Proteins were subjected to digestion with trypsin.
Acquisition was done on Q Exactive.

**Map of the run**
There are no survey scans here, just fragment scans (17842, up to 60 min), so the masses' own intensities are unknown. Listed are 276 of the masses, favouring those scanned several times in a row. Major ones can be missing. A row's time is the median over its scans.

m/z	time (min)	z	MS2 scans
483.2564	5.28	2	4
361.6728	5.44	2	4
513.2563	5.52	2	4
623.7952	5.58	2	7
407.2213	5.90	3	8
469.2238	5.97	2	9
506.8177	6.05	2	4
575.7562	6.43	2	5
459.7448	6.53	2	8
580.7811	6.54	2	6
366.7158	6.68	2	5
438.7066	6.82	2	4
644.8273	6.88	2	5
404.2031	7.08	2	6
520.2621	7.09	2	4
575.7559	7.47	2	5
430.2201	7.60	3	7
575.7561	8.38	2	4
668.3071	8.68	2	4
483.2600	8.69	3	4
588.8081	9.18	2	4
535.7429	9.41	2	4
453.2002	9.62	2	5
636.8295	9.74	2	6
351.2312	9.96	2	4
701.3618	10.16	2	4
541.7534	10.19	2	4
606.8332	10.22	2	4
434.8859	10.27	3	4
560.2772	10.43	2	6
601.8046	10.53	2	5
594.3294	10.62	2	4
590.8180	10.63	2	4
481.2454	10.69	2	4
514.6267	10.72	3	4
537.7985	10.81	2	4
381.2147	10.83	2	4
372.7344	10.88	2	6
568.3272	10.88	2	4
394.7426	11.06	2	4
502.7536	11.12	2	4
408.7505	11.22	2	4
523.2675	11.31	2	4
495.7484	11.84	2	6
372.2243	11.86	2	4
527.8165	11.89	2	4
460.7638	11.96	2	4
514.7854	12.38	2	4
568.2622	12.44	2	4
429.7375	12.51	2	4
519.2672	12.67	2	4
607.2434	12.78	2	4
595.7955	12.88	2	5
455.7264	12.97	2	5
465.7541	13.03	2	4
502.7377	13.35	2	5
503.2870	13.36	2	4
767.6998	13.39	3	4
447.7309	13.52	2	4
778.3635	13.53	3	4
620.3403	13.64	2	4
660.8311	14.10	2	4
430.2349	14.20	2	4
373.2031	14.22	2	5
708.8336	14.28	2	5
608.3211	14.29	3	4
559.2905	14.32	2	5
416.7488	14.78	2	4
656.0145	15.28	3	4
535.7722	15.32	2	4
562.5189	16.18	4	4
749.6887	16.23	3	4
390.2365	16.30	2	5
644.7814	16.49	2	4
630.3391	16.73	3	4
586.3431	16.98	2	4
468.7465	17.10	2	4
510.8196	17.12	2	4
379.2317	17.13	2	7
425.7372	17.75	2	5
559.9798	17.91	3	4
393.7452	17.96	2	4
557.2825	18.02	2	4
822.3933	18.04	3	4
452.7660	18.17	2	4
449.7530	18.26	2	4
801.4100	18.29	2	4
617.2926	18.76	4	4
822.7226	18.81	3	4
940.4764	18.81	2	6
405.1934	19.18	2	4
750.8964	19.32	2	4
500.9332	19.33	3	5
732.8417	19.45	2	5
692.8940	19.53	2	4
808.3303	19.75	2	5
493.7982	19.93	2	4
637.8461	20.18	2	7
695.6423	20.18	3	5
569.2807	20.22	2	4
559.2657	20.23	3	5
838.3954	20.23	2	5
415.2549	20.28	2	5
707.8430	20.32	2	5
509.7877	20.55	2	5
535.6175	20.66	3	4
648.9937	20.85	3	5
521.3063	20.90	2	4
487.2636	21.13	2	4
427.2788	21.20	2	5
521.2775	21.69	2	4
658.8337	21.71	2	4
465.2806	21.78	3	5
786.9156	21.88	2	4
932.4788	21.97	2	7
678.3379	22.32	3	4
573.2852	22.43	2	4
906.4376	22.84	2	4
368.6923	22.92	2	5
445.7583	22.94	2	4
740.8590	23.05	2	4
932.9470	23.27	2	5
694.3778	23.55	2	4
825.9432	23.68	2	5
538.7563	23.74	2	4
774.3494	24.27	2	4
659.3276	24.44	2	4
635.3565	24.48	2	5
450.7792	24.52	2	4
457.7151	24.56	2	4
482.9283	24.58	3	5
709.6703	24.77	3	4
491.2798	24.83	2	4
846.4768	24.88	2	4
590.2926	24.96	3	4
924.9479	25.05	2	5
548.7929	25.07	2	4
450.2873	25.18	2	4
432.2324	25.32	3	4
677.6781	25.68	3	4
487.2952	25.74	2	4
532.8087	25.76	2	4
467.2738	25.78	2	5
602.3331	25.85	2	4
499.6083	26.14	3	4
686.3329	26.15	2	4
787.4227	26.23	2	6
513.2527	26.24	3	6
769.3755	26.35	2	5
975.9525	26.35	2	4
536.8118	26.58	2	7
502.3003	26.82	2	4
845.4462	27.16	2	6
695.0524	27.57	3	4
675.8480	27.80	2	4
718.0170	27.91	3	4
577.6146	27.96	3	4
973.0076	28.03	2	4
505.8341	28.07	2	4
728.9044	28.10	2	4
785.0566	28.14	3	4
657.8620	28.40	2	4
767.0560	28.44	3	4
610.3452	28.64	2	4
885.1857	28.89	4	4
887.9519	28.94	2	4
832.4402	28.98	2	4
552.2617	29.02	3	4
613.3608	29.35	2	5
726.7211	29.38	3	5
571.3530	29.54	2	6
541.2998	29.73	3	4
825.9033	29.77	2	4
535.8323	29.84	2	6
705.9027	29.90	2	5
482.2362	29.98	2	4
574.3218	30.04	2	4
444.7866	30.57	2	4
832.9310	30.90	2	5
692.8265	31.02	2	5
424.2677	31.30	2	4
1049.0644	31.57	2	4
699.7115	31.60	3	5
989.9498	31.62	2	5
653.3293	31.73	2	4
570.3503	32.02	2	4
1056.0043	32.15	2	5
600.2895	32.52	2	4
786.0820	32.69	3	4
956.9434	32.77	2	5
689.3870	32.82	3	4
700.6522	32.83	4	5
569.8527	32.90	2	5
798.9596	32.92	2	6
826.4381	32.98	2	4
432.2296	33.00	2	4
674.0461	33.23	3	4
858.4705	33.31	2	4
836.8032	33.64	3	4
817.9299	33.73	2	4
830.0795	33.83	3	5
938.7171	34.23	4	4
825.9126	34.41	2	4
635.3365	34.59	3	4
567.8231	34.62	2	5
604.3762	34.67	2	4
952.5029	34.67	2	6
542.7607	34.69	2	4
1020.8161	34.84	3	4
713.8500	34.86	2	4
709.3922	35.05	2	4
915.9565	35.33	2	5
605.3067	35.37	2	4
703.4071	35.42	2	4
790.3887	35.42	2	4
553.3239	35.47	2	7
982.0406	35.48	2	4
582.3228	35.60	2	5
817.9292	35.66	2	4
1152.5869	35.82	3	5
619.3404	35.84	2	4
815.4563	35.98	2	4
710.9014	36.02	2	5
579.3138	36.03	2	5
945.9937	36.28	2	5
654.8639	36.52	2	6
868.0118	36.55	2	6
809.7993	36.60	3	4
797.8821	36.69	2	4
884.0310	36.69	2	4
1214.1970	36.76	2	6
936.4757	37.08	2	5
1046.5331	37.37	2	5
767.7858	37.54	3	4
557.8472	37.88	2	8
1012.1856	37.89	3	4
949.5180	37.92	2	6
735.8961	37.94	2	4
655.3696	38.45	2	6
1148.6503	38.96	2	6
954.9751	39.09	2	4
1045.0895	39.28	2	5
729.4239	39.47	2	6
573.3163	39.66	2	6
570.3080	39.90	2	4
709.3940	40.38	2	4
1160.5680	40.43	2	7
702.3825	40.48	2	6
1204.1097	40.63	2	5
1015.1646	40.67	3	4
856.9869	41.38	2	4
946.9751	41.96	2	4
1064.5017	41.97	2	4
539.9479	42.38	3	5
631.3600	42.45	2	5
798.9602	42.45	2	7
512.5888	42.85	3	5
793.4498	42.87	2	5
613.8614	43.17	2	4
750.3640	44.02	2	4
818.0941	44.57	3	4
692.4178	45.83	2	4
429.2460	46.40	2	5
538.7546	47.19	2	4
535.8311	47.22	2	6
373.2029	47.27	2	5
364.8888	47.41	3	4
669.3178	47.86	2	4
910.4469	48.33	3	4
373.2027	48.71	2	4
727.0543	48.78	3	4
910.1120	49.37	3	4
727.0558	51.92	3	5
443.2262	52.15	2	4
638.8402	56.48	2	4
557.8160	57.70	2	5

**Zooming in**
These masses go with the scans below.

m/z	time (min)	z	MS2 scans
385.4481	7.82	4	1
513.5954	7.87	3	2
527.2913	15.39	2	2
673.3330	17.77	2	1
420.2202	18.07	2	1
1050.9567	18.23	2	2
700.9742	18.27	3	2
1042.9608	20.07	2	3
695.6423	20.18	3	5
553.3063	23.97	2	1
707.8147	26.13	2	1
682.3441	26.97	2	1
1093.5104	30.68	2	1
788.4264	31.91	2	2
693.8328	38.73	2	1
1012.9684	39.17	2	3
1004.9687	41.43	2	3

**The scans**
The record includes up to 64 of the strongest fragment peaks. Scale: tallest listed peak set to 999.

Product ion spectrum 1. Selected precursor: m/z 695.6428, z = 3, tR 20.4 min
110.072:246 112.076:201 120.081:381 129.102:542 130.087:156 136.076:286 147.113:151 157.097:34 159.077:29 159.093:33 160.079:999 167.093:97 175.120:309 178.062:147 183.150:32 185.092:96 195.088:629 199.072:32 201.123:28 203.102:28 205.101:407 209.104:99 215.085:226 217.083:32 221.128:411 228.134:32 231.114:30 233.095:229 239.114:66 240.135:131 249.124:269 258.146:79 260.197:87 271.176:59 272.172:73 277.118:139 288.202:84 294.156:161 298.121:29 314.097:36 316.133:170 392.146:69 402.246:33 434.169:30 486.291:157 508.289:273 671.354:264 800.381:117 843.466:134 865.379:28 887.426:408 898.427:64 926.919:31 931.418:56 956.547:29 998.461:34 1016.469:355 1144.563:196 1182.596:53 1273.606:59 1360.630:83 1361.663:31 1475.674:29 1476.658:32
Top hit: MTTFEDSEKESEYGYIR
Confidence: 0.99
Ion assignments: {"221.128": "int(TF-CO)", "887.426": "y7", "205.101": "a2", "120.081": "imm. F", "1016.469": "y8", "175.120": "y1", "136.076": "imm. Y", "508.289": "y4", "249.124": "int(TF)", "671.354": "y5", "233.095": "b2", "215.085": "b2-H2O", "1144.563": "y9", "316.133": "b3-H2O", "277.118": "int(FE)", "240.135": "int(EK-H2O)", "800.381": "y6", "185.092": "int(TT-H2O)", "288.202": "y2", "1360.630": "y11", "258.146": "int(EK)", "392.146": "int(FED)", "1273.606": "y10", "271.176": "y2-NH3", "998.461": "y8-H2O", "199.072": "int(SE-H2O)", "217.083": "int(SE)", "926.919": "y15²⁺", "231.114": "int(TF-H2O)", "1475.674": "y12", "203.102": "int(TT)"}

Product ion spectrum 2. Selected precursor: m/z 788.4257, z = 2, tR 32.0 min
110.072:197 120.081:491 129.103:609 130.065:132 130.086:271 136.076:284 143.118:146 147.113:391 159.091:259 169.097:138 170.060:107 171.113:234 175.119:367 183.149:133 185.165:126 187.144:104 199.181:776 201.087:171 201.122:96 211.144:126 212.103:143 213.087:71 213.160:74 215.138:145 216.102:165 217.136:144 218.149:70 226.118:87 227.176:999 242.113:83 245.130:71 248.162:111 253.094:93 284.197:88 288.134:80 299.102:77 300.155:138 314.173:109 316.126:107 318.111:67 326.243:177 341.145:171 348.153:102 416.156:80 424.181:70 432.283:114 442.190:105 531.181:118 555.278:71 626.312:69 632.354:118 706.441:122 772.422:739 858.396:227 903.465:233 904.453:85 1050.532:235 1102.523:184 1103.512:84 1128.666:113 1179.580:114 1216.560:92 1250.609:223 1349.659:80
Top hit: LLVAEFMPNETLAK
Confidence: 0.99
Ion assignments: {"227.176": "b2", "199.181": "a2", "772.422": "y7", "129.103": "y1-H2O", "120.081": "imm. F", "147.113": "y1", "130.086": "y1-NH3", "1050.532": "y9", "171.113": "int(VA)", "903.465": "y8", "1250.609": "y11", "326.243": "b3", "201.087": "int(AE)", "341.145": "int(PNE)", "143.118": "int(VA-CO)", "215.138": "int(TL)", "212.103": "int(PN)", "300.155": "int(VAE)", "185.165": "int(LV-CO)", "432.283": "y4", "1179.580": "y10", "442.190": "int(PNET)", "187.144": "int(TL-CO)", "348.153": "int(AEF)", "201.122": "y2-NH3", "284.197": "int(LVA)", "213.160": "int(LV)", "555.278": "int(PNETL)", "218.149": "y2", "626.312": "int(PNETLA)"}

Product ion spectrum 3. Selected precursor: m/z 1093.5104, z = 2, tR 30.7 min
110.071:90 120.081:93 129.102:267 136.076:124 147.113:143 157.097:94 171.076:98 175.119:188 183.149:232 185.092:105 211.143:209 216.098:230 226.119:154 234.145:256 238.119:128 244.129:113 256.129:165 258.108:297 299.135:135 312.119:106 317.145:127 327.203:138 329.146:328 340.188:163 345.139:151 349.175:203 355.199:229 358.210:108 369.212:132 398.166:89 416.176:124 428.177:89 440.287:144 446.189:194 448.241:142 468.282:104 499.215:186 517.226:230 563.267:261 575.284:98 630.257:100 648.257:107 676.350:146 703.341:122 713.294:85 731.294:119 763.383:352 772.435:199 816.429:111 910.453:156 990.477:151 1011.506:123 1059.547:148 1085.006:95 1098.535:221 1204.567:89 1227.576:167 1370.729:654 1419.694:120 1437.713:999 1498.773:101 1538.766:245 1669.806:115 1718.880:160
Top hit: TAQEAM(+15.99)TPIESTFSLDVDSK
Confidence: 0.99
Ion assignments: {"1437.713": "y13", "763.383": "y7", "329.146": "int(AQE)", "129.102": "y1-H2O", "563.267": "y5", "234.145": "y2", "1538.766": "y14", "1098.535": "y10", "349.175": "y3", "1227.576": "y11", "340.188": "int(PIE)", "910.453": "y8", "676.350": "y6", "147.113": "y1", "448.241": "y4", "1011.506": "y9", "1419.694": "y13-H2O", "630.257": "b6-H2O", "1085.006": "p-NH3²⁺", "120.081": "imm. F"}
Likely co-fragmented peptide: IPSAVGYQPTLATDLGGLQER/2 at m/z 1093.58, with y1 175.119, b2 211.143, b4 369.212, b5 468.282, y7 772.435, b8 816.429, y10 1059.547, y13 1370.729, y16 1718.880

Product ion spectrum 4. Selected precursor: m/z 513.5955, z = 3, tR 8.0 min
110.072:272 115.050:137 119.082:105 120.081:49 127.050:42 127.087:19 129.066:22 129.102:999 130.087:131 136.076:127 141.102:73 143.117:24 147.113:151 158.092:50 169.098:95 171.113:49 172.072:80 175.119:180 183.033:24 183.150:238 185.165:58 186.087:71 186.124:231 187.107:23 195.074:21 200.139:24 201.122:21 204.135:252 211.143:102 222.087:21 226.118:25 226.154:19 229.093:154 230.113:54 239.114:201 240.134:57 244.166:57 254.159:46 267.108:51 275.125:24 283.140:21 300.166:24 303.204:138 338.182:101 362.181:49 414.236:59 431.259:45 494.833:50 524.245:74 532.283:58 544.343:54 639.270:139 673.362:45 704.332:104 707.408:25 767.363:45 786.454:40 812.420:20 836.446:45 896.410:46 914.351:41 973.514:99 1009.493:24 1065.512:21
Top hit: GGNVTHHEYIQVGK
Confidence: 0.99
Ion assignments: {"129.102": "y1-H2O", "110.072": "imm. H", "204.135": "y2", "186.124": "y2-H2O", "229.093": "b3", "147.113": "y1", "303.204": "y3", "115.050": "b2", "130.087": "y1-NH3", "136.076": "imm. Y", "338.182": "int(VTH)", "973.514": "y8", "414.236": "y4-NH3", "544.343": "y5", "431.259": "y4", "836.446": "y7", "707.408": "y6", "275.125": "b6-NH3²⁺", "187.107": "y2-NH3"}

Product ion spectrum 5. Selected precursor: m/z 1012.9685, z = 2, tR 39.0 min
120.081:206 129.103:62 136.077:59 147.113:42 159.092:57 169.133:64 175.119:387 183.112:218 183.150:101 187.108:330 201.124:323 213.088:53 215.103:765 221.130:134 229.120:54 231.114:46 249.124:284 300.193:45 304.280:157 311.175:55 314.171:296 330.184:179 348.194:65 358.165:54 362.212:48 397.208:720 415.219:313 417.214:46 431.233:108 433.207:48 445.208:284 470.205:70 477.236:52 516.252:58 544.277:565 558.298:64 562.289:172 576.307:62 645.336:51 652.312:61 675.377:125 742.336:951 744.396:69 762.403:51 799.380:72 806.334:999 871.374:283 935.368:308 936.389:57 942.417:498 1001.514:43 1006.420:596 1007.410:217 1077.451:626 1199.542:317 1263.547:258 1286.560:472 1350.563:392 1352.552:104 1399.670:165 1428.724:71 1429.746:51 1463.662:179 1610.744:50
Top hit: DVVTFLSWAAEPEM(+15.99)EER
Confidence: 0.99
Ion assignments: {"806.334": "y6", "742.336": "y6-CH4SO", "215.103": "b2", "397.208": "b4-H2O", "1077.451": "y9", "1006.420": "y8", "544.277": "b5-H2O", "942.417": "y8-CH4SO", "1286.560": "y11-CH4SO", "1350.563": "y11", "175.119": "y1", "187.108": "a2", "201.124": "int(VT)", "1199.542": "y10-CH4SO", "415.219": "b4", "935.368": "y7", "314.171": "b3", "249.124": "int(TF)", "1263.547": "y10", "183.112": "int(VT-H2O)", "120.081": "imm. F", "1463.662": "y12", "330.184": "int(VTF-H2O)", "562.289": "b5", "221.130": "int(TF-CO)", "675.377": "b6", "744.396": "b7-H2O", "348.194": "int(VTF)", "159.092": "imm. W", "762.403": "b7", "1610.744": "y13", "433.207": "y3", "231.114": "int(TF-H2O)", "300.193": "int(VVT)", "1001.514": "b9-H2O"}

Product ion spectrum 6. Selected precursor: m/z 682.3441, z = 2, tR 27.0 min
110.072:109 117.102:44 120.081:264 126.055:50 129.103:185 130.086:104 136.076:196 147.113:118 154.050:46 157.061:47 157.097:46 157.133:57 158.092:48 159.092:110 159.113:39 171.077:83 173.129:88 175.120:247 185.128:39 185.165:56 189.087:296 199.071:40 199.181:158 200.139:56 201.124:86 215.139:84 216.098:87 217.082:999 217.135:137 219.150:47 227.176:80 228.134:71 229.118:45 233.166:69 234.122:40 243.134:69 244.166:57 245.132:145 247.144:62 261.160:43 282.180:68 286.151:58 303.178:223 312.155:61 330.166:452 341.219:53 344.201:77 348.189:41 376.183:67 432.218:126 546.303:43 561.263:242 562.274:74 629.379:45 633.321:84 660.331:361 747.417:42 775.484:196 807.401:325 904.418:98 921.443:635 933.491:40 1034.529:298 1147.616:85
Top hit: no peptide assigned

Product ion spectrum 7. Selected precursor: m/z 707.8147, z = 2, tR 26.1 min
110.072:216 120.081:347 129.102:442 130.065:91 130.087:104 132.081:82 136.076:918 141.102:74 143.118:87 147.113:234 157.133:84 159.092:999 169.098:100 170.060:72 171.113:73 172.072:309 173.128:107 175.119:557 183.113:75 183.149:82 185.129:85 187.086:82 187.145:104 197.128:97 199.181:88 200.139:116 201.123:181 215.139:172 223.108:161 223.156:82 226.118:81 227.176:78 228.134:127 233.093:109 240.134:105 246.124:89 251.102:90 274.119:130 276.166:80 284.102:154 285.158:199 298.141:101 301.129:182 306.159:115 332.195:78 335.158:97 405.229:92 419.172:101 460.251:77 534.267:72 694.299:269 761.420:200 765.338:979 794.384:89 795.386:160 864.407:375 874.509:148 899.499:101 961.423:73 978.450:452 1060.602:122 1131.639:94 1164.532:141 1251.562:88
Top hit: YSWNVAC(+57.02)EVMR
Confidence: 0.99
Ion assignments: {"159.092": "imm. W", "765.338": "y6", "136.076": "imm. Y", "175.119": "y1", "978.450": "y8", "864.407": "y7", "694.299": "y5", "285.158": "int(NVA)", "301.129": "int(WN)", "223.108": "a2", "1164.532": "y9", "274.119": "int(SW)", "306.159": "y2", "233.093": "b2-H2O", "419.172": "b3-H2O", "405.229": "y3", "251.102": "b2", "246.124": "int(SW-CO)", "1251.562": "y10", "143.118": "int(VA-CO)", "171.113": "int(VA)", "961.423": "y8-NH3", "534.267": "y4"}

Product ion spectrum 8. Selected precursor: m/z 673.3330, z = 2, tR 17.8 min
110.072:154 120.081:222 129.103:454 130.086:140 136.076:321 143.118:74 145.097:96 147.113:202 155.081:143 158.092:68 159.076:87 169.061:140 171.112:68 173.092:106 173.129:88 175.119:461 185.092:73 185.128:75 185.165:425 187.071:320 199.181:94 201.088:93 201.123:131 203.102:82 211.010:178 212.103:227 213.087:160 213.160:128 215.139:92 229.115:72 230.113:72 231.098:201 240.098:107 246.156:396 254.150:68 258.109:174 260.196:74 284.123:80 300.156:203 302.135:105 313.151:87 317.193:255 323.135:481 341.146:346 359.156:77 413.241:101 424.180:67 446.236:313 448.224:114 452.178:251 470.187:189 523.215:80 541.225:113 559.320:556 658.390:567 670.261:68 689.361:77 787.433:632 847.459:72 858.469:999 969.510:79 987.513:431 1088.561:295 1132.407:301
Top hit: EGATEAEVIEAAR
Confidence: 0.99
Ion assignments: {"858.469": "y8", "787.433": "y7", "658.390": "y6", "559.320": "y5", "175.119": "y1", "987.513": "y9", "185.165": "int(VI-CO)", "246.156": "y2", "341.146": "b4-H2O", "187.071": "b2", "446.236": "y4", "1088.561": "y10", "317.193": "y3", "300.156": "int(AEV)", "231.098": "int(TE)", "470.187": "b5-H2O", "258.109": "b3", "213.087": "int(TE-H2O)", "155.081": "int(AT-H2O)", "169.061": "b2-H2O", "213.160": "int(VI)", "541.225": "b6-H2O", "240.098": "b3-H2O", "173.092": "int(AT)", "302.135": "int(ATE)", "413.241": "int(AEVI)", "145.097": "int(AT-CO)", "201.088": "int(EA)", "159.076": "a2", "203.102": "int(TE-CO)", "284.123": "int(ATE-H2O)", "969.510": "y9-H2O", "359.156": "b4", "230.113": "a3", "158.092": "y1-NH3"}

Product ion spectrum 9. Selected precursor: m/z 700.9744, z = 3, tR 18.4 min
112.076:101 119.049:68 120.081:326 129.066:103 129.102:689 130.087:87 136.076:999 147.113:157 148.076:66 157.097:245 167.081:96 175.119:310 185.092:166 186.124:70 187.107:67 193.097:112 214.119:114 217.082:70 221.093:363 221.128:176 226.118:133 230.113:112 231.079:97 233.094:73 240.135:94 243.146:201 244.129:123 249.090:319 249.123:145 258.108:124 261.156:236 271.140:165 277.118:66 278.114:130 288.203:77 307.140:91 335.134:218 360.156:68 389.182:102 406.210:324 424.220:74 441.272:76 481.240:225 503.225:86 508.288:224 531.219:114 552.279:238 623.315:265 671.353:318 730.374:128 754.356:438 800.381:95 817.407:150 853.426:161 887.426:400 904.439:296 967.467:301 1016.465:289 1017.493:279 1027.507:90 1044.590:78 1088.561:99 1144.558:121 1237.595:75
Relative to scan 1, the neutral mass is about 15.99 Da heavier. The peaks in common include that scan's y1, y2, y4, y5, y7, y8 and y9. Moved by the same mass: scan 1's b2 to 249.090.
Top hit: M(+15.99)TTFEDSEKESEYGYIR
Confidence: 0.99
Ion assignments: {"136.076": "imm. Y", "887.426": "y7", "221.093": "a2", "120.081": "imm. F", "249.090": "b2", "671.353": "y5", "175.119": "y1", "1016.465": "y8", "508.288": "y4", "185.092": "b2-CH4SO", "1144.558": "y9", "231.079": "b2-H2O", "288.203": "y2"}

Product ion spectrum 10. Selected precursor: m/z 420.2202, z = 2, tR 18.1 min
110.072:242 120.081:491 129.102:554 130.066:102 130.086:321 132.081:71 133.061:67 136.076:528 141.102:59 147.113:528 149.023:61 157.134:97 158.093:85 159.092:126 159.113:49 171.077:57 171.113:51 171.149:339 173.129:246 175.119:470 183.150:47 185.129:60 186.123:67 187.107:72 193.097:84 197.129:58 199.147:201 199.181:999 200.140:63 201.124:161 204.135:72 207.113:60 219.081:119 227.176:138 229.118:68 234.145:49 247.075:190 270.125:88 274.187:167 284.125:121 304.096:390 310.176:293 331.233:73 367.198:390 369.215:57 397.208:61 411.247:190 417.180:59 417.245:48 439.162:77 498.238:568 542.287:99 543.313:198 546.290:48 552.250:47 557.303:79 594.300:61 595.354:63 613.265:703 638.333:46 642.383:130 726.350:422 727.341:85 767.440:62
Top hit: LLDMGYK
Confidence: 0.99
Ion assignments: {"199.181": "a2", "613.265": "y5", "498.238": "y4", "129.102": "y1-H2O", "136.076": "imm. Y", "147.113": "y1", "726.350": "y6", "367.198": "y3", "304.096": "int(DMG)", "130.086": "y1-NH3", "310.176": "y2", "247.075": "int(DM)", "201.124": "int(LD-CO)", "227.176": "b2", "219.081": "int(DM-CO)", "229.118": "int(LD)", "417.180": "int(LDMG)"}

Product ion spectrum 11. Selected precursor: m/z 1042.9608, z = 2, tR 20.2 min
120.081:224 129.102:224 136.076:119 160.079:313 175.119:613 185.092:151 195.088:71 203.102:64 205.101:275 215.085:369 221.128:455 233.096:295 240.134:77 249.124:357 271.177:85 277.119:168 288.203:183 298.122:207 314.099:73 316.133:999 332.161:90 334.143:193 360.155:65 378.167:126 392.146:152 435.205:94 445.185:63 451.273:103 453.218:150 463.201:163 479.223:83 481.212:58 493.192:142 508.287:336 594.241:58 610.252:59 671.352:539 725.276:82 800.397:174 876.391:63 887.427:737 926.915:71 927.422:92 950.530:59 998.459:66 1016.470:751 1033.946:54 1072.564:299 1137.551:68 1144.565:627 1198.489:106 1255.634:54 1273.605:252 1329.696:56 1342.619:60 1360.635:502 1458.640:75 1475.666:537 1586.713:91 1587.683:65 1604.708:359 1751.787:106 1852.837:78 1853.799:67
Same neutral mass as scan 1, at another charge and at about the same time. Recurring here: scan 1's y6, y7, y8, y9, y10, y11, y12 and y15²⁺.
Top hit: MTTFEDSEKESEYGYIR
Confidence: 0.99
Ion assignments: {"316.133": "b3-H2O", "1016.470": "y8", "887.427": "y7", "1144.565": "y9", "175.119": "y1", "671.352": "y5", "1475.666": "y12", "1360.635": "y11", "221.128": "int(TF-CO)", "215.085": "b2-H2O", "1604.708": "y13", "249.124": "int(TF)", "508.287": "y4", "233.096": "b2", "205.101": "a2", "1273.605": "y10", "120.081": "imm. F", "334.143": "b3", "288.203": "y2", "800.397": "y6", "277.119": "int(FE)", "463.201": "b4-H2O", "392.146": "int(FED)", "185.092": "int(TT-H2O)", "453.218": "a4", "493.192": "int(TFED)", "378.167": "int(TFE)", "136.076": "imm. Y", "1198.489": "b10", "1751.787": "y14", "927.422": "y15²⁺ isotope", "1586.713": "y13-H2O", "271.177": "y2-NH3", "725.276": "b6", "1852.837": "y15", "1458.640": "y12-NH3", "926.915": "y15²⁺", "998.459": "y8-H2O", "360.155": "int(TFE-H2O)", "1587.683": "y13-NH3", "203.102": "int(TT)", "876.391": "y14²⁺", "1342.619": "y11-H2O", "610.252": "b5", "481.212": "b4", "1033.946": "p-H2O²⁺"}

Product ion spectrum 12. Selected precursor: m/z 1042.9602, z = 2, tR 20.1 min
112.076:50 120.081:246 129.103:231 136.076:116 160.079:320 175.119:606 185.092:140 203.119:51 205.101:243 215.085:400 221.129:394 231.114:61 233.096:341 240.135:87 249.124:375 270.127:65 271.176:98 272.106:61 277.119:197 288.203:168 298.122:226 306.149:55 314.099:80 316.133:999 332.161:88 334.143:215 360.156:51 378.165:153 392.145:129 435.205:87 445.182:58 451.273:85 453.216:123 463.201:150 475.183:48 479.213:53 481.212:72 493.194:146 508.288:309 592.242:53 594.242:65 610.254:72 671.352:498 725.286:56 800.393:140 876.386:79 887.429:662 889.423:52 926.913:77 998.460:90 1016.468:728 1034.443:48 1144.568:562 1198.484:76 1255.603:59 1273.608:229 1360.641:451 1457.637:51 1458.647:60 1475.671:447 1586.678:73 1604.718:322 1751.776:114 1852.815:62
Same neutral mass as scan 1, in a different charge state and at about the same time. Recurring here: scan 1's y6, y7, y8, y9, y10, y11, y12 and y15²⁺.
Top hit: MTTFEDSEKESEYGYIR
Confidence: 0.99
Ion assignments: {"316.133": "b3-H2O", "1016.468": "y8", "887.429": "y7", "175.119": "y1", "1144.568": "y9", "671.352": "y5", "1360.641": "y11", "1475.671": "y12", "215.085": "b2-H2O", "221.129": "int(TF-CO)", "249.124": "int(TF)", "233.096": "b2", "1604.718": "y13", "508.288": "y4", "120.081": "imm. F", "205.101": "a2", "1273.608": "y10", "334.143": "b3", "277.119": "int(FE)", "288.203": "y2", "378.165": "int(TFE)", "463.201": "b4-H2O", "493.194": "int(TFED)", "800.393": "y6", "392.145": "int(FED)", "453.216": "a4", "136.076": "imm. Y", "1751.776": "y14", "271.176": "y2-NH3", "998.460": "y8-H2O", "451.273": "y3", "876.386": "y14²⁺", "926.913": "y15²⁺", "1198.484": "b10", "610.254": "b5", "481.212": "b4", "1852.815": "y15", "231.114": "int(TF-H2O)", "1458.647": "y12-NH3", "1255.603": "y10-H2O", "725.286": "b6", "306.149": "a3", "479.213": "int(TTFE)", "592.242": "b5-H2O", "360.156": "int(TFE-H2O)", "1034.443": "p-NH3²⁺"}

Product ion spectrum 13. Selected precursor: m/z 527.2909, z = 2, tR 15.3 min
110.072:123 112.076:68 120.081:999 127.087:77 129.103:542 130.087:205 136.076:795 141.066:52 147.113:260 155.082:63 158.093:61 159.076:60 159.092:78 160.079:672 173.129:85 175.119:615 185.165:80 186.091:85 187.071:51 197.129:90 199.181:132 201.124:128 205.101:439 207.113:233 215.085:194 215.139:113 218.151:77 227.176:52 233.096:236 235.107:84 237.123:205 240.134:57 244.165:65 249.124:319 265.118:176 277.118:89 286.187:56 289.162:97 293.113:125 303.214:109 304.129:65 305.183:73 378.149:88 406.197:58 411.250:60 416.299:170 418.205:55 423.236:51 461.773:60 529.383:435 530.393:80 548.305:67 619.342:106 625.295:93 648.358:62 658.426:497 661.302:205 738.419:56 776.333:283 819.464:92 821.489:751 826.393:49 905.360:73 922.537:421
Top hit: MTYELLKR
Confidence: 0.99
Ion assignments: {"136.076": "imm. Y", "821.489": "y6", "175.119": "y1", "658.426": "y5", "205.101": "a2", "529.383": "y4", "922.537": "y7", "233.096": "b2", "237.123": "int(TY-CO)", "215.085": "b2-H2O", "265.118": "int(TY)", "416.299": "y3", "199.181": "int(LL-CO)", "293.113": "int(YE)", "303.214": "y2", "378.149": "b3-H2O", "158.093": "y1-NH3", "461.773": "y7²⁺", "411.250": "y6²⁺", "406.197": "int(YEL)", "286.187": "y2-NH3", "227.176": "int(LL)"}

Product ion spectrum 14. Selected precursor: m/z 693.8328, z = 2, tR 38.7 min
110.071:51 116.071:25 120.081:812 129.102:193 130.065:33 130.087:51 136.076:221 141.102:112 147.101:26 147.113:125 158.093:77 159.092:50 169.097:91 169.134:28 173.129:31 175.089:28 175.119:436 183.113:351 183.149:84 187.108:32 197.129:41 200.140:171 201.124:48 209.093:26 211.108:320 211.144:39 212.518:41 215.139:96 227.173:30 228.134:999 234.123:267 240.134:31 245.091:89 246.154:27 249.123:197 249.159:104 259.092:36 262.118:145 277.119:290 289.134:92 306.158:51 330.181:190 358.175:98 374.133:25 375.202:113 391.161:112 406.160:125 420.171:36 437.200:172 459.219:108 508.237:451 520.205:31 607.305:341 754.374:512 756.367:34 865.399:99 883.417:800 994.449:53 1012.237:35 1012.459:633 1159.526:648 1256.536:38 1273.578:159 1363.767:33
Top hit: not identified

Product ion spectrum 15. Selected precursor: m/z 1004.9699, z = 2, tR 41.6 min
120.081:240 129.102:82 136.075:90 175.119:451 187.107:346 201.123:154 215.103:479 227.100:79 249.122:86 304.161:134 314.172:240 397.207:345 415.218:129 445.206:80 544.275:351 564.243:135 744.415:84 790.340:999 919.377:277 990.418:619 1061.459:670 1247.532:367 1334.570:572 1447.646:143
Against scan 5, this peptide measures about 16.00 Da lighter. Recurring here: scan 5's b2, b3, b4 and y1. Shifted by that mass: scan 5's y6 to 790.340, y7 to 919.377, y8 to 990.418, y9 to 1061.459, y10 to 1247.532.
Top hit: DVVTFLSWAAEPEMEER
Confidence: 0.99
Ion assignments: {"790.340": "y6", "1061.459": "y9", "990.418": "y8", "1334.570": "y11", "215.103": "b2", "175.119": "y1", "1247.532": "y10", "544.275": "b5-H2O", "187.107": "a2", "397.207": "b4-H2O", "919.377": "y7", "314.172": "b3", "120.081": "imm. F", "201.123": "int(VT)", "1447.646": "y12", "564.243": "y4", "304.161": "y2", "415.218": "b4", "249.122": "int(TF)", "227.100": "int(EP)"}

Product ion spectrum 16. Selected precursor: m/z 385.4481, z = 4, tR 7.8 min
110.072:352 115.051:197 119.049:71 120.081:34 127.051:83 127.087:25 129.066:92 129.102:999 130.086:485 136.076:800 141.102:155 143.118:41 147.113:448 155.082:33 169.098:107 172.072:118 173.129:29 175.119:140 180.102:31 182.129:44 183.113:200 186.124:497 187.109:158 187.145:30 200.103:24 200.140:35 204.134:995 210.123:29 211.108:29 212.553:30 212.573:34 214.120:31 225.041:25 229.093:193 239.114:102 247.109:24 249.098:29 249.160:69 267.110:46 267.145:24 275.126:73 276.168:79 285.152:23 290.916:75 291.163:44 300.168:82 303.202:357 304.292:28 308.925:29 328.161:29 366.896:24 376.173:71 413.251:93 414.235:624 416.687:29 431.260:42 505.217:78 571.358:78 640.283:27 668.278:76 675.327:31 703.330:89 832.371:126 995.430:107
The same neutral mass as scan 4, in a different charge state and at about the same time. Shared peaks include scan 4's b2, b3, y1, y2, y3 and y4.
Top hit: GGNVTHHEYIQVGK
Confidence: 0.99
Ion assignments: {"129.102": "y1-H2O", "204.134": "y2", "136.076": "imm. Y", "414.235": "y4-NH3", "186.124": "y2-H2O", "130.086": "y1-NH3", "147.113": "y1", "303.202": "y3", "110.072": "imm. H", "115.051": "b2", "229.093": "b3", "187.109": "y2-NH3", "832.371": "b8", "172.072": "int(GN)", "995.430": "b9", "239.114": "int(TH)", "413.251": "y4-H2O", "703.330": "b7", "300.168": "a4", "505.217": "int(THHE)", "275.126": "b6-NH3²⁺", "376.173": "int(THH)", "267.110": "int(HE)", "431.260": "y4", "214.120": "int(NV)", "249.098": "int(HE-H2O)", "416.687": "b8²⁺", "328.161": "b4"}

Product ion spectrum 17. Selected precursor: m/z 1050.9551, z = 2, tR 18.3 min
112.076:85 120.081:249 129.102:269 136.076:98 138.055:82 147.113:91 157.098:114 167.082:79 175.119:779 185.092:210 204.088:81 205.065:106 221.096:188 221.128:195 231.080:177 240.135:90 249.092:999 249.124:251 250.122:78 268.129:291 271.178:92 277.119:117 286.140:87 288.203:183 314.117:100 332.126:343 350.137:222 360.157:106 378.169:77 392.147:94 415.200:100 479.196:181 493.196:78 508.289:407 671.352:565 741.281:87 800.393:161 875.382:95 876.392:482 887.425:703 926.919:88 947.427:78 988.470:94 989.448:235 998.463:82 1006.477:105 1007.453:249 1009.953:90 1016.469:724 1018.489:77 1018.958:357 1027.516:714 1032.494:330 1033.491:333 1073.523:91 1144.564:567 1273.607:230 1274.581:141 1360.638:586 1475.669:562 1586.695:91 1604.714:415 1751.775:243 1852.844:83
The same neutral mass as scan 9, at another charge and at about the same time. The peaks in common include scan 9's b2, y1, y2, y4, y5, y7, y8 and y9.
Top hit: M(+15.99)TTFEDSEKESEYGYIR
Confidence: 0.99
Ion assignments: {"249.092": "b2", "175.119": "y1", "1016.469": "y8", "887.425": "y7", "1360.638": "y11", "1144.564": "y9", "671.352": "y5", "1475.669": "y12", "876.392": "y14²⁺", "1604.714": "y13", "508.289": "y4", "1018.958": "p-CH4SO²⁺", "332.126": "b3-H2O", "249.124": "int(TF)", "120.081": "imm. F", "1751.775": "y14", "1273.607": "y10", "350.137": "b3", "185.092": "b2-CH4SO", "221.128": "int(TF-CO)", "221.096": "a2", "288.203": "y2", "479.196": "b4-H2O", "231.080": "b2-H2O", "800.393": "y6", "277.119": "int(FE)", "360.157": "int(TFE-H2O)", "136.076": "imm. Y", "392.147": "int(FED)", "271.178": "y2-NH3", "1586.695": "y13-H2O", "926.919": "y15²⁺", "286.140": "b3-CH4SO", "741.281": "b6", "998.463": "y8-H2O", "493.196": "int(TFED)", "378.169": "int(TFE)"}

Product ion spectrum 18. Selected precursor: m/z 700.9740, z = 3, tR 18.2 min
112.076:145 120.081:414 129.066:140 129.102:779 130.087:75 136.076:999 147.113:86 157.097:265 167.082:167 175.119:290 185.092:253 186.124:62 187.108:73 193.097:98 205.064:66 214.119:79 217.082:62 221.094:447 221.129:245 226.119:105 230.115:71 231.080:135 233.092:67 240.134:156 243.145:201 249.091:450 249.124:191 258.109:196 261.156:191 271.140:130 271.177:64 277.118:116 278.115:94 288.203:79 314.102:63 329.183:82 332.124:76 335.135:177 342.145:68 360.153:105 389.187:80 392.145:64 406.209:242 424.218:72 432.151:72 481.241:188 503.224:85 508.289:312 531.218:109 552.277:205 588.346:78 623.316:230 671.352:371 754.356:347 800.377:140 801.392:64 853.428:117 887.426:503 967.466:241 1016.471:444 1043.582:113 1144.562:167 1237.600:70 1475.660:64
Same precursor as scan 9 and at about the same time. The peaks in common include that scan's b2, y1, y2, y4, y5, y7, y8 and y9.
Top hit: M(+15.99)TTFEDSEKESEYGYIR
Confidence: 0.99
Ion assignments: {"136.076": "imm. Y", "887.426": "y7", "249.091": "b2", "221.094": "a2", "1016.471": "y8", "120.081": "imm. F", "671.352": "y5", "508.289": "y4", "175.119": "y1", "185.092": "b2-CH4SO", "221.129": "int(TF-CO)", "249.124": "int(TF)", "1144.562": "y9", "231.080": "b2-H2O", "277.118": "int(FE)", "288.203": "y2", "332.124": "b3-H2O", "271.177": "y2-NH3", "392.145": "int(FED)", "1475.660": "y12", "217.082": "int(SE)"}

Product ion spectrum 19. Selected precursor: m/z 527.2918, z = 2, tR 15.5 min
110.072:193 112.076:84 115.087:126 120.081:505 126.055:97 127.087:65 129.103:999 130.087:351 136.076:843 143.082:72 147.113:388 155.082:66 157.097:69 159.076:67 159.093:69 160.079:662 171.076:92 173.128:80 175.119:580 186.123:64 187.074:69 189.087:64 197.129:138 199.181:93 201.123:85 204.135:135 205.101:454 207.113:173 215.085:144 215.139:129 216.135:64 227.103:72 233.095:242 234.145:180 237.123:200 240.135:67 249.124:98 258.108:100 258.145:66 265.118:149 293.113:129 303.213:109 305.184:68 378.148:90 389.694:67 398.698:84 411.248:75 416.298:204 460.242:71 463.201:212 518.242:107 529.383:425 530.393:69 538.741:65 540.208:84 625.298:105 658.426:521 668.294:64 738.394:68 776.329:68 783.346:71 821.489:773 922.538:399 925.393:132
The same precursor as scan 13 and at about the same time. Recurring here: that scan's y1, y2, y3, y4, y5, y6, y6²⁺ and y7.
Top hit: MTYELLKR
Confidence: 0.99
Ion assignments: {"136.076": "imm. Y", "821.489": "y6", "175.119": "y1", "658.426": "y5", "205.101": "a2", "529.383": "y4", "922.538": "y7", "233.095": "b2", "416.298": "y3", "215.085": "b2-H2O", "303.213": "y2", "378.148": "b3-H2O", "411.248": "y6²⁺"}

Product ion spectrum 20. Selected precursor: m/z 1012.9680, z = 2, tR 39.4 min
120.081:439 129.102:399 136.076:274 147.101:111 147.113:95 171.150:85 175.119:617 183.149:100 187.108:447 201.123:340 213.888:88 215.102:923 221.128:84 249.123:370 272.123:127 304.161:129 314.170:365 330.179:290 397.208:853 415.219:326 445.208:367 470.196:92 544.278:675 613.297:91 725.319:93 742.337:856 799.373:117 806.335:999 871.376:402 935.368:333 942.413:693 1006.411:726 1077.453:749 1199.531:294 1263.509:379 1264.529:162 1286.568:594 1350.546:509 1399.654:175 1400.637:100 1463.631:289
The same precursor as scan 5 and at about the same time. Shared peaks include scan 5's b4, y1, y6, y7, y8, y9, y11 and y12.
Top hit: DVVTFLSWAAEPEM(+15.99)EER
Confidence: 0.99
Ion assignments: {"806.335": "y6", "215.102": "b2", "742.337": "y6-CH4SO", "397.208": "b4-H2O", "1077.453": "y9", "1006.411": "y8", "942.413": "y8-CH4SO", "544.278": "b5-H2O", "175.119": "y1", "1286.568": "y11-CH4SO", "1350.546": "y11", "187.108": "a2", "120.081": "imm. F", "871.376": "y7-CH4SO", "1263.509": "y10", "249.123": "int(TF)", "314.170": "b3", "201.123": "int(VT)", "935.368": "y7", "415.219": "b4", "1199.531": "y10-CH4SO", "1463.631": "y12", "1399.654": "y12-CH4SO", "304.161": "y2", "272.123": "int(AAE)", "221.128": "int(TF-CO)"}

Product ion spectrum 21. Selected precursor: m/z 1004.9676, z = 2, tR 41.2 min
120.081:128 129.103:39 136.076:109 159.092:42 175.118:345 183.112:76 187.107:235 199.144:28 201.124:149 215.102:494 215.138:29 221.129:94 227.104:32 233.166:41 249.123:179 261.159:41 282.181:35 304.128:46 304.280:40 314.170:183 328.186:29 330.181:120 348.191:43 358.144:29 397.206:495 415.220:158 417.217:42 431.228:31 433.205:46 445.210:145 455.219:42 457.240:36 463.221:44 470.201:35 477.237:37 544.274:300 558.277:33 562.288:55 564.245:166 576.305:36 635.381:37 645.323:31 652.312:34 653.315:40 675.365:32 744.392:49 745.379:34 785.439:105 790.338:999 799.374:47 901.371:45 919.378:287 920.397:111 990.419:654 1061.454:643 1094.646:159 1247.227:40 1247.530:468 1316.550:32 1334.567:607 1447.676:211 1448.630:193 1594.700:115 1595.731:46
Same precursor as scan 15 and at about the same time. Shared peaks include that scan's y1, y4, y6, y7, y8, y9, y10 and y11.
Top hit: DVVTFLSWAAEPEMEER
Confidence: 0.99
Ion assignments: {"790.338": "y6", "990.419": "y8", "1061.454": "y9", "1334.567": "y11", "397.206": "b4-H2O", "215.102": "b2", "1247.530": "y10", "175.118": "y1", "544.274": "b5-H2O", "919.378": "y7", "187.107": "a2", "314.170": "b3", "249.123": "int(TF)", "564.245": "y4", "415.220": "b4", "201.124": "int(VT)", "120.081": "imm. F", "330.181": "int(VTF-H2O)", "1594.700": "y13", "221.129": "int(TF-CO)", "183.112": "int(VT-H2O)", "562.288": "b5", "744.392": "b7-H2O", "433.205": "y3", "901.371": "y7-H2O", "348.191": "int(VTF)", "159.092": "imm. W", "261.159": "int(FL)", "233.166": "int(FL-CO)", "675.365": "b6", "227.104": "int(EP)", "1316.550": "y11-H2O", "358.144": "int(PEM)", "199.144": "int(VV)"}

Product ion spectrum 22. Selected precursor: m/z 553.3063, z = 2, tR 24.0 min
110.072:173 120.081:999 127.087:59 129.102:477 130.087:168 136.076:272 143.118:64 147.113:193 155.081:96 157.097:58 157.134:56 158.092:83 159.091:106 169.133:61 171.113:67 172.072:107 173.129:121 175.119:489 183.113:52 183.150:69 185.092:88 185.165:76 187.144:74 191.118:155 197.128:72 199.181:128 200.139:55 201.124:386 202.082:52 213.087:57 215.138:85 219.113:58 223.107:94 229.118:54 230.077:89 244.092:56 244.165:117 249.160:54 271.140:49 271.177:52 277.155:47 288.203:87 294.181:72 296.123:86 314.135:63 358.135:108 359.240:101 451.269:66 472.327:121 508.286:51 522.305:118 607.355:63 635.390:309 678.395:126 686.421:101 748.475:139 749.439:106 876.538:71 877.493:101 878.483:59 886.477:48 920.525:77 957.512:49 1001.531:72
Top hit: NDQLYLALR
Confidence: 0.99
Ion assignments: {"175.119": "y1", "635.390": "y5", "136.076": "imm. Y", "748.475": "y6", "472.327": "y4", "358.135": "b3", "359.240": "y3", "230.077": "b2", "288.203": "y2", "158.092": "y1-NH3", "876.538": "y7", "202.082": "a2", "271.177": "y2-NH3"}

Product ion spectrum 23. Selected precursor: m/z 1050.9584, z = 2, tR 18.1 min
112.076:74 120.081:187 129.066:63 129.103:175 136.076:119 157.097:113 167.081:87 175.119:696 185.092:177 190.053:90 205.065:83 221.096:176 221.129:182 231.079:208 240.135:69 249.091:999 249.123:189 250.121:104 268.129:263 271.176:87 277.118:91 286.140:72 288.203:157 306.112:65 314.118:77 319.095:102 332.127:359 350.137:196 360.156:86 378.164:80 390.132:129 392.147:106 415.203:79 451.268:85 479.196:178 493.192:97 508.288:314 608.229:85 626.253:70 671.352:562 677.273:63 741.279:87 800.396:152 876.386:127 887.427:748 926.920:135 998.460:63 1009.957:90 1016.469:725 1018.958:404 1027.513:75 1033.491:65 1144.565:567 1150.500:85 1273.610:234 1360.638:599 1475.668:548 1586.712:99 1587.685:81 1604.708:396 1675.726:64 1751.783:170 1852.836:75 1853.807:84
The same neutral mass as scan 9, at another charge and at about the same time. Shared peaks include scan 9's b2, y1, y2, y4, y5, y7, y8 and y9.
Top hit: M(+15.99)TTFEDSEKESEYGYIR
Confidence: 0.99
Ion assignments: {"249.091": "b2", "887.427": "y7", "1016.469": "y8", "175.119": "y1", "1360.638": "y11", "1144.565": "y9", "671.352": "y5", "1475.668": "y12", "1018.958": "p-CH4SO²⁺", "1604.708": "y13", "332.127": "b3-H2O", "508.288": "y4", "1273.610": "y10", "231.079": "b2-H2O", "350.137": "b3", "249.123": "int(TF)", "120.081": "imm. F", "221.129": "int(TF-CO)", "479.196": "b4-H2O", "185.092": "b2-CH4SO", "221.096": "a2", "1751.783": "y14", "288.203": "y2", "800.396": "y6", "926.920": "y15²⁺", "876.386": "y14²⁺", "136.076": "imm. Y", "392.147": "int(FED)", "1586.712": "y13-H2O", "493.192": "int(TFED)", "277.118": "int(FE)", "741.279": "b6", "271.176": "y2-NH3", "360.156": "int(TFE-H2O)", "451.268": "y3", "1587.685": "y13-NH3", "378.164": "int(TFE)", "1852.836": "y15", "286.140": "b3-CH4SO", "626.253": "b5", "998.460": "y8-H2O"}

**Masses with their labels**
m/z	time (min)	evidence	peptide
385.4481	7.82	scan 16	GGNVTHHEYIQVGK
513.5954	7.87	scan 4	GGNVTHHEYIQVGK
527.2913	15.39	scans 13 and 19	MTYELLKR
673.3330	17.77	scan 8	EGATEAEVIEAAR
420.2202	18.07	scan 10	LLDMGYK
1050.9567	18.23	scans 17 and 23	M(+15.99)TTFEDSEKESEYGYIR
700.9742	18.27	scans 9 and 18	M(+15.99)TTFEDSEKESEYGYIR
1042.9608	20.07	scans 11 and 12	MTTFEDSEKESEYGYIR
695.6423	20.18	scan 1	MTTFEDSEKESEYGYIR
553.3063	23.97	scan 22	NDQLYLALR
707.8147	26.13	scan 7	YSWNVAC(+57.02)EVMR
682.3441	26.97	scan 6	unknown
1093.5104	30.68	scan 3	TAQEAM(+15.99)TPIESTFSLDVDSK
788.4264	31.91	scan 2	LLVAEFMPNETLAK
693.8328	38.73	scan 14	unknown
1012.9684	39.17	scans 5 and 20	DVVTFLSWAAEPEM(+15.99)EER
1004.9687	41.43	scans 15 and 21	DVVTFLSWAAEPEMEER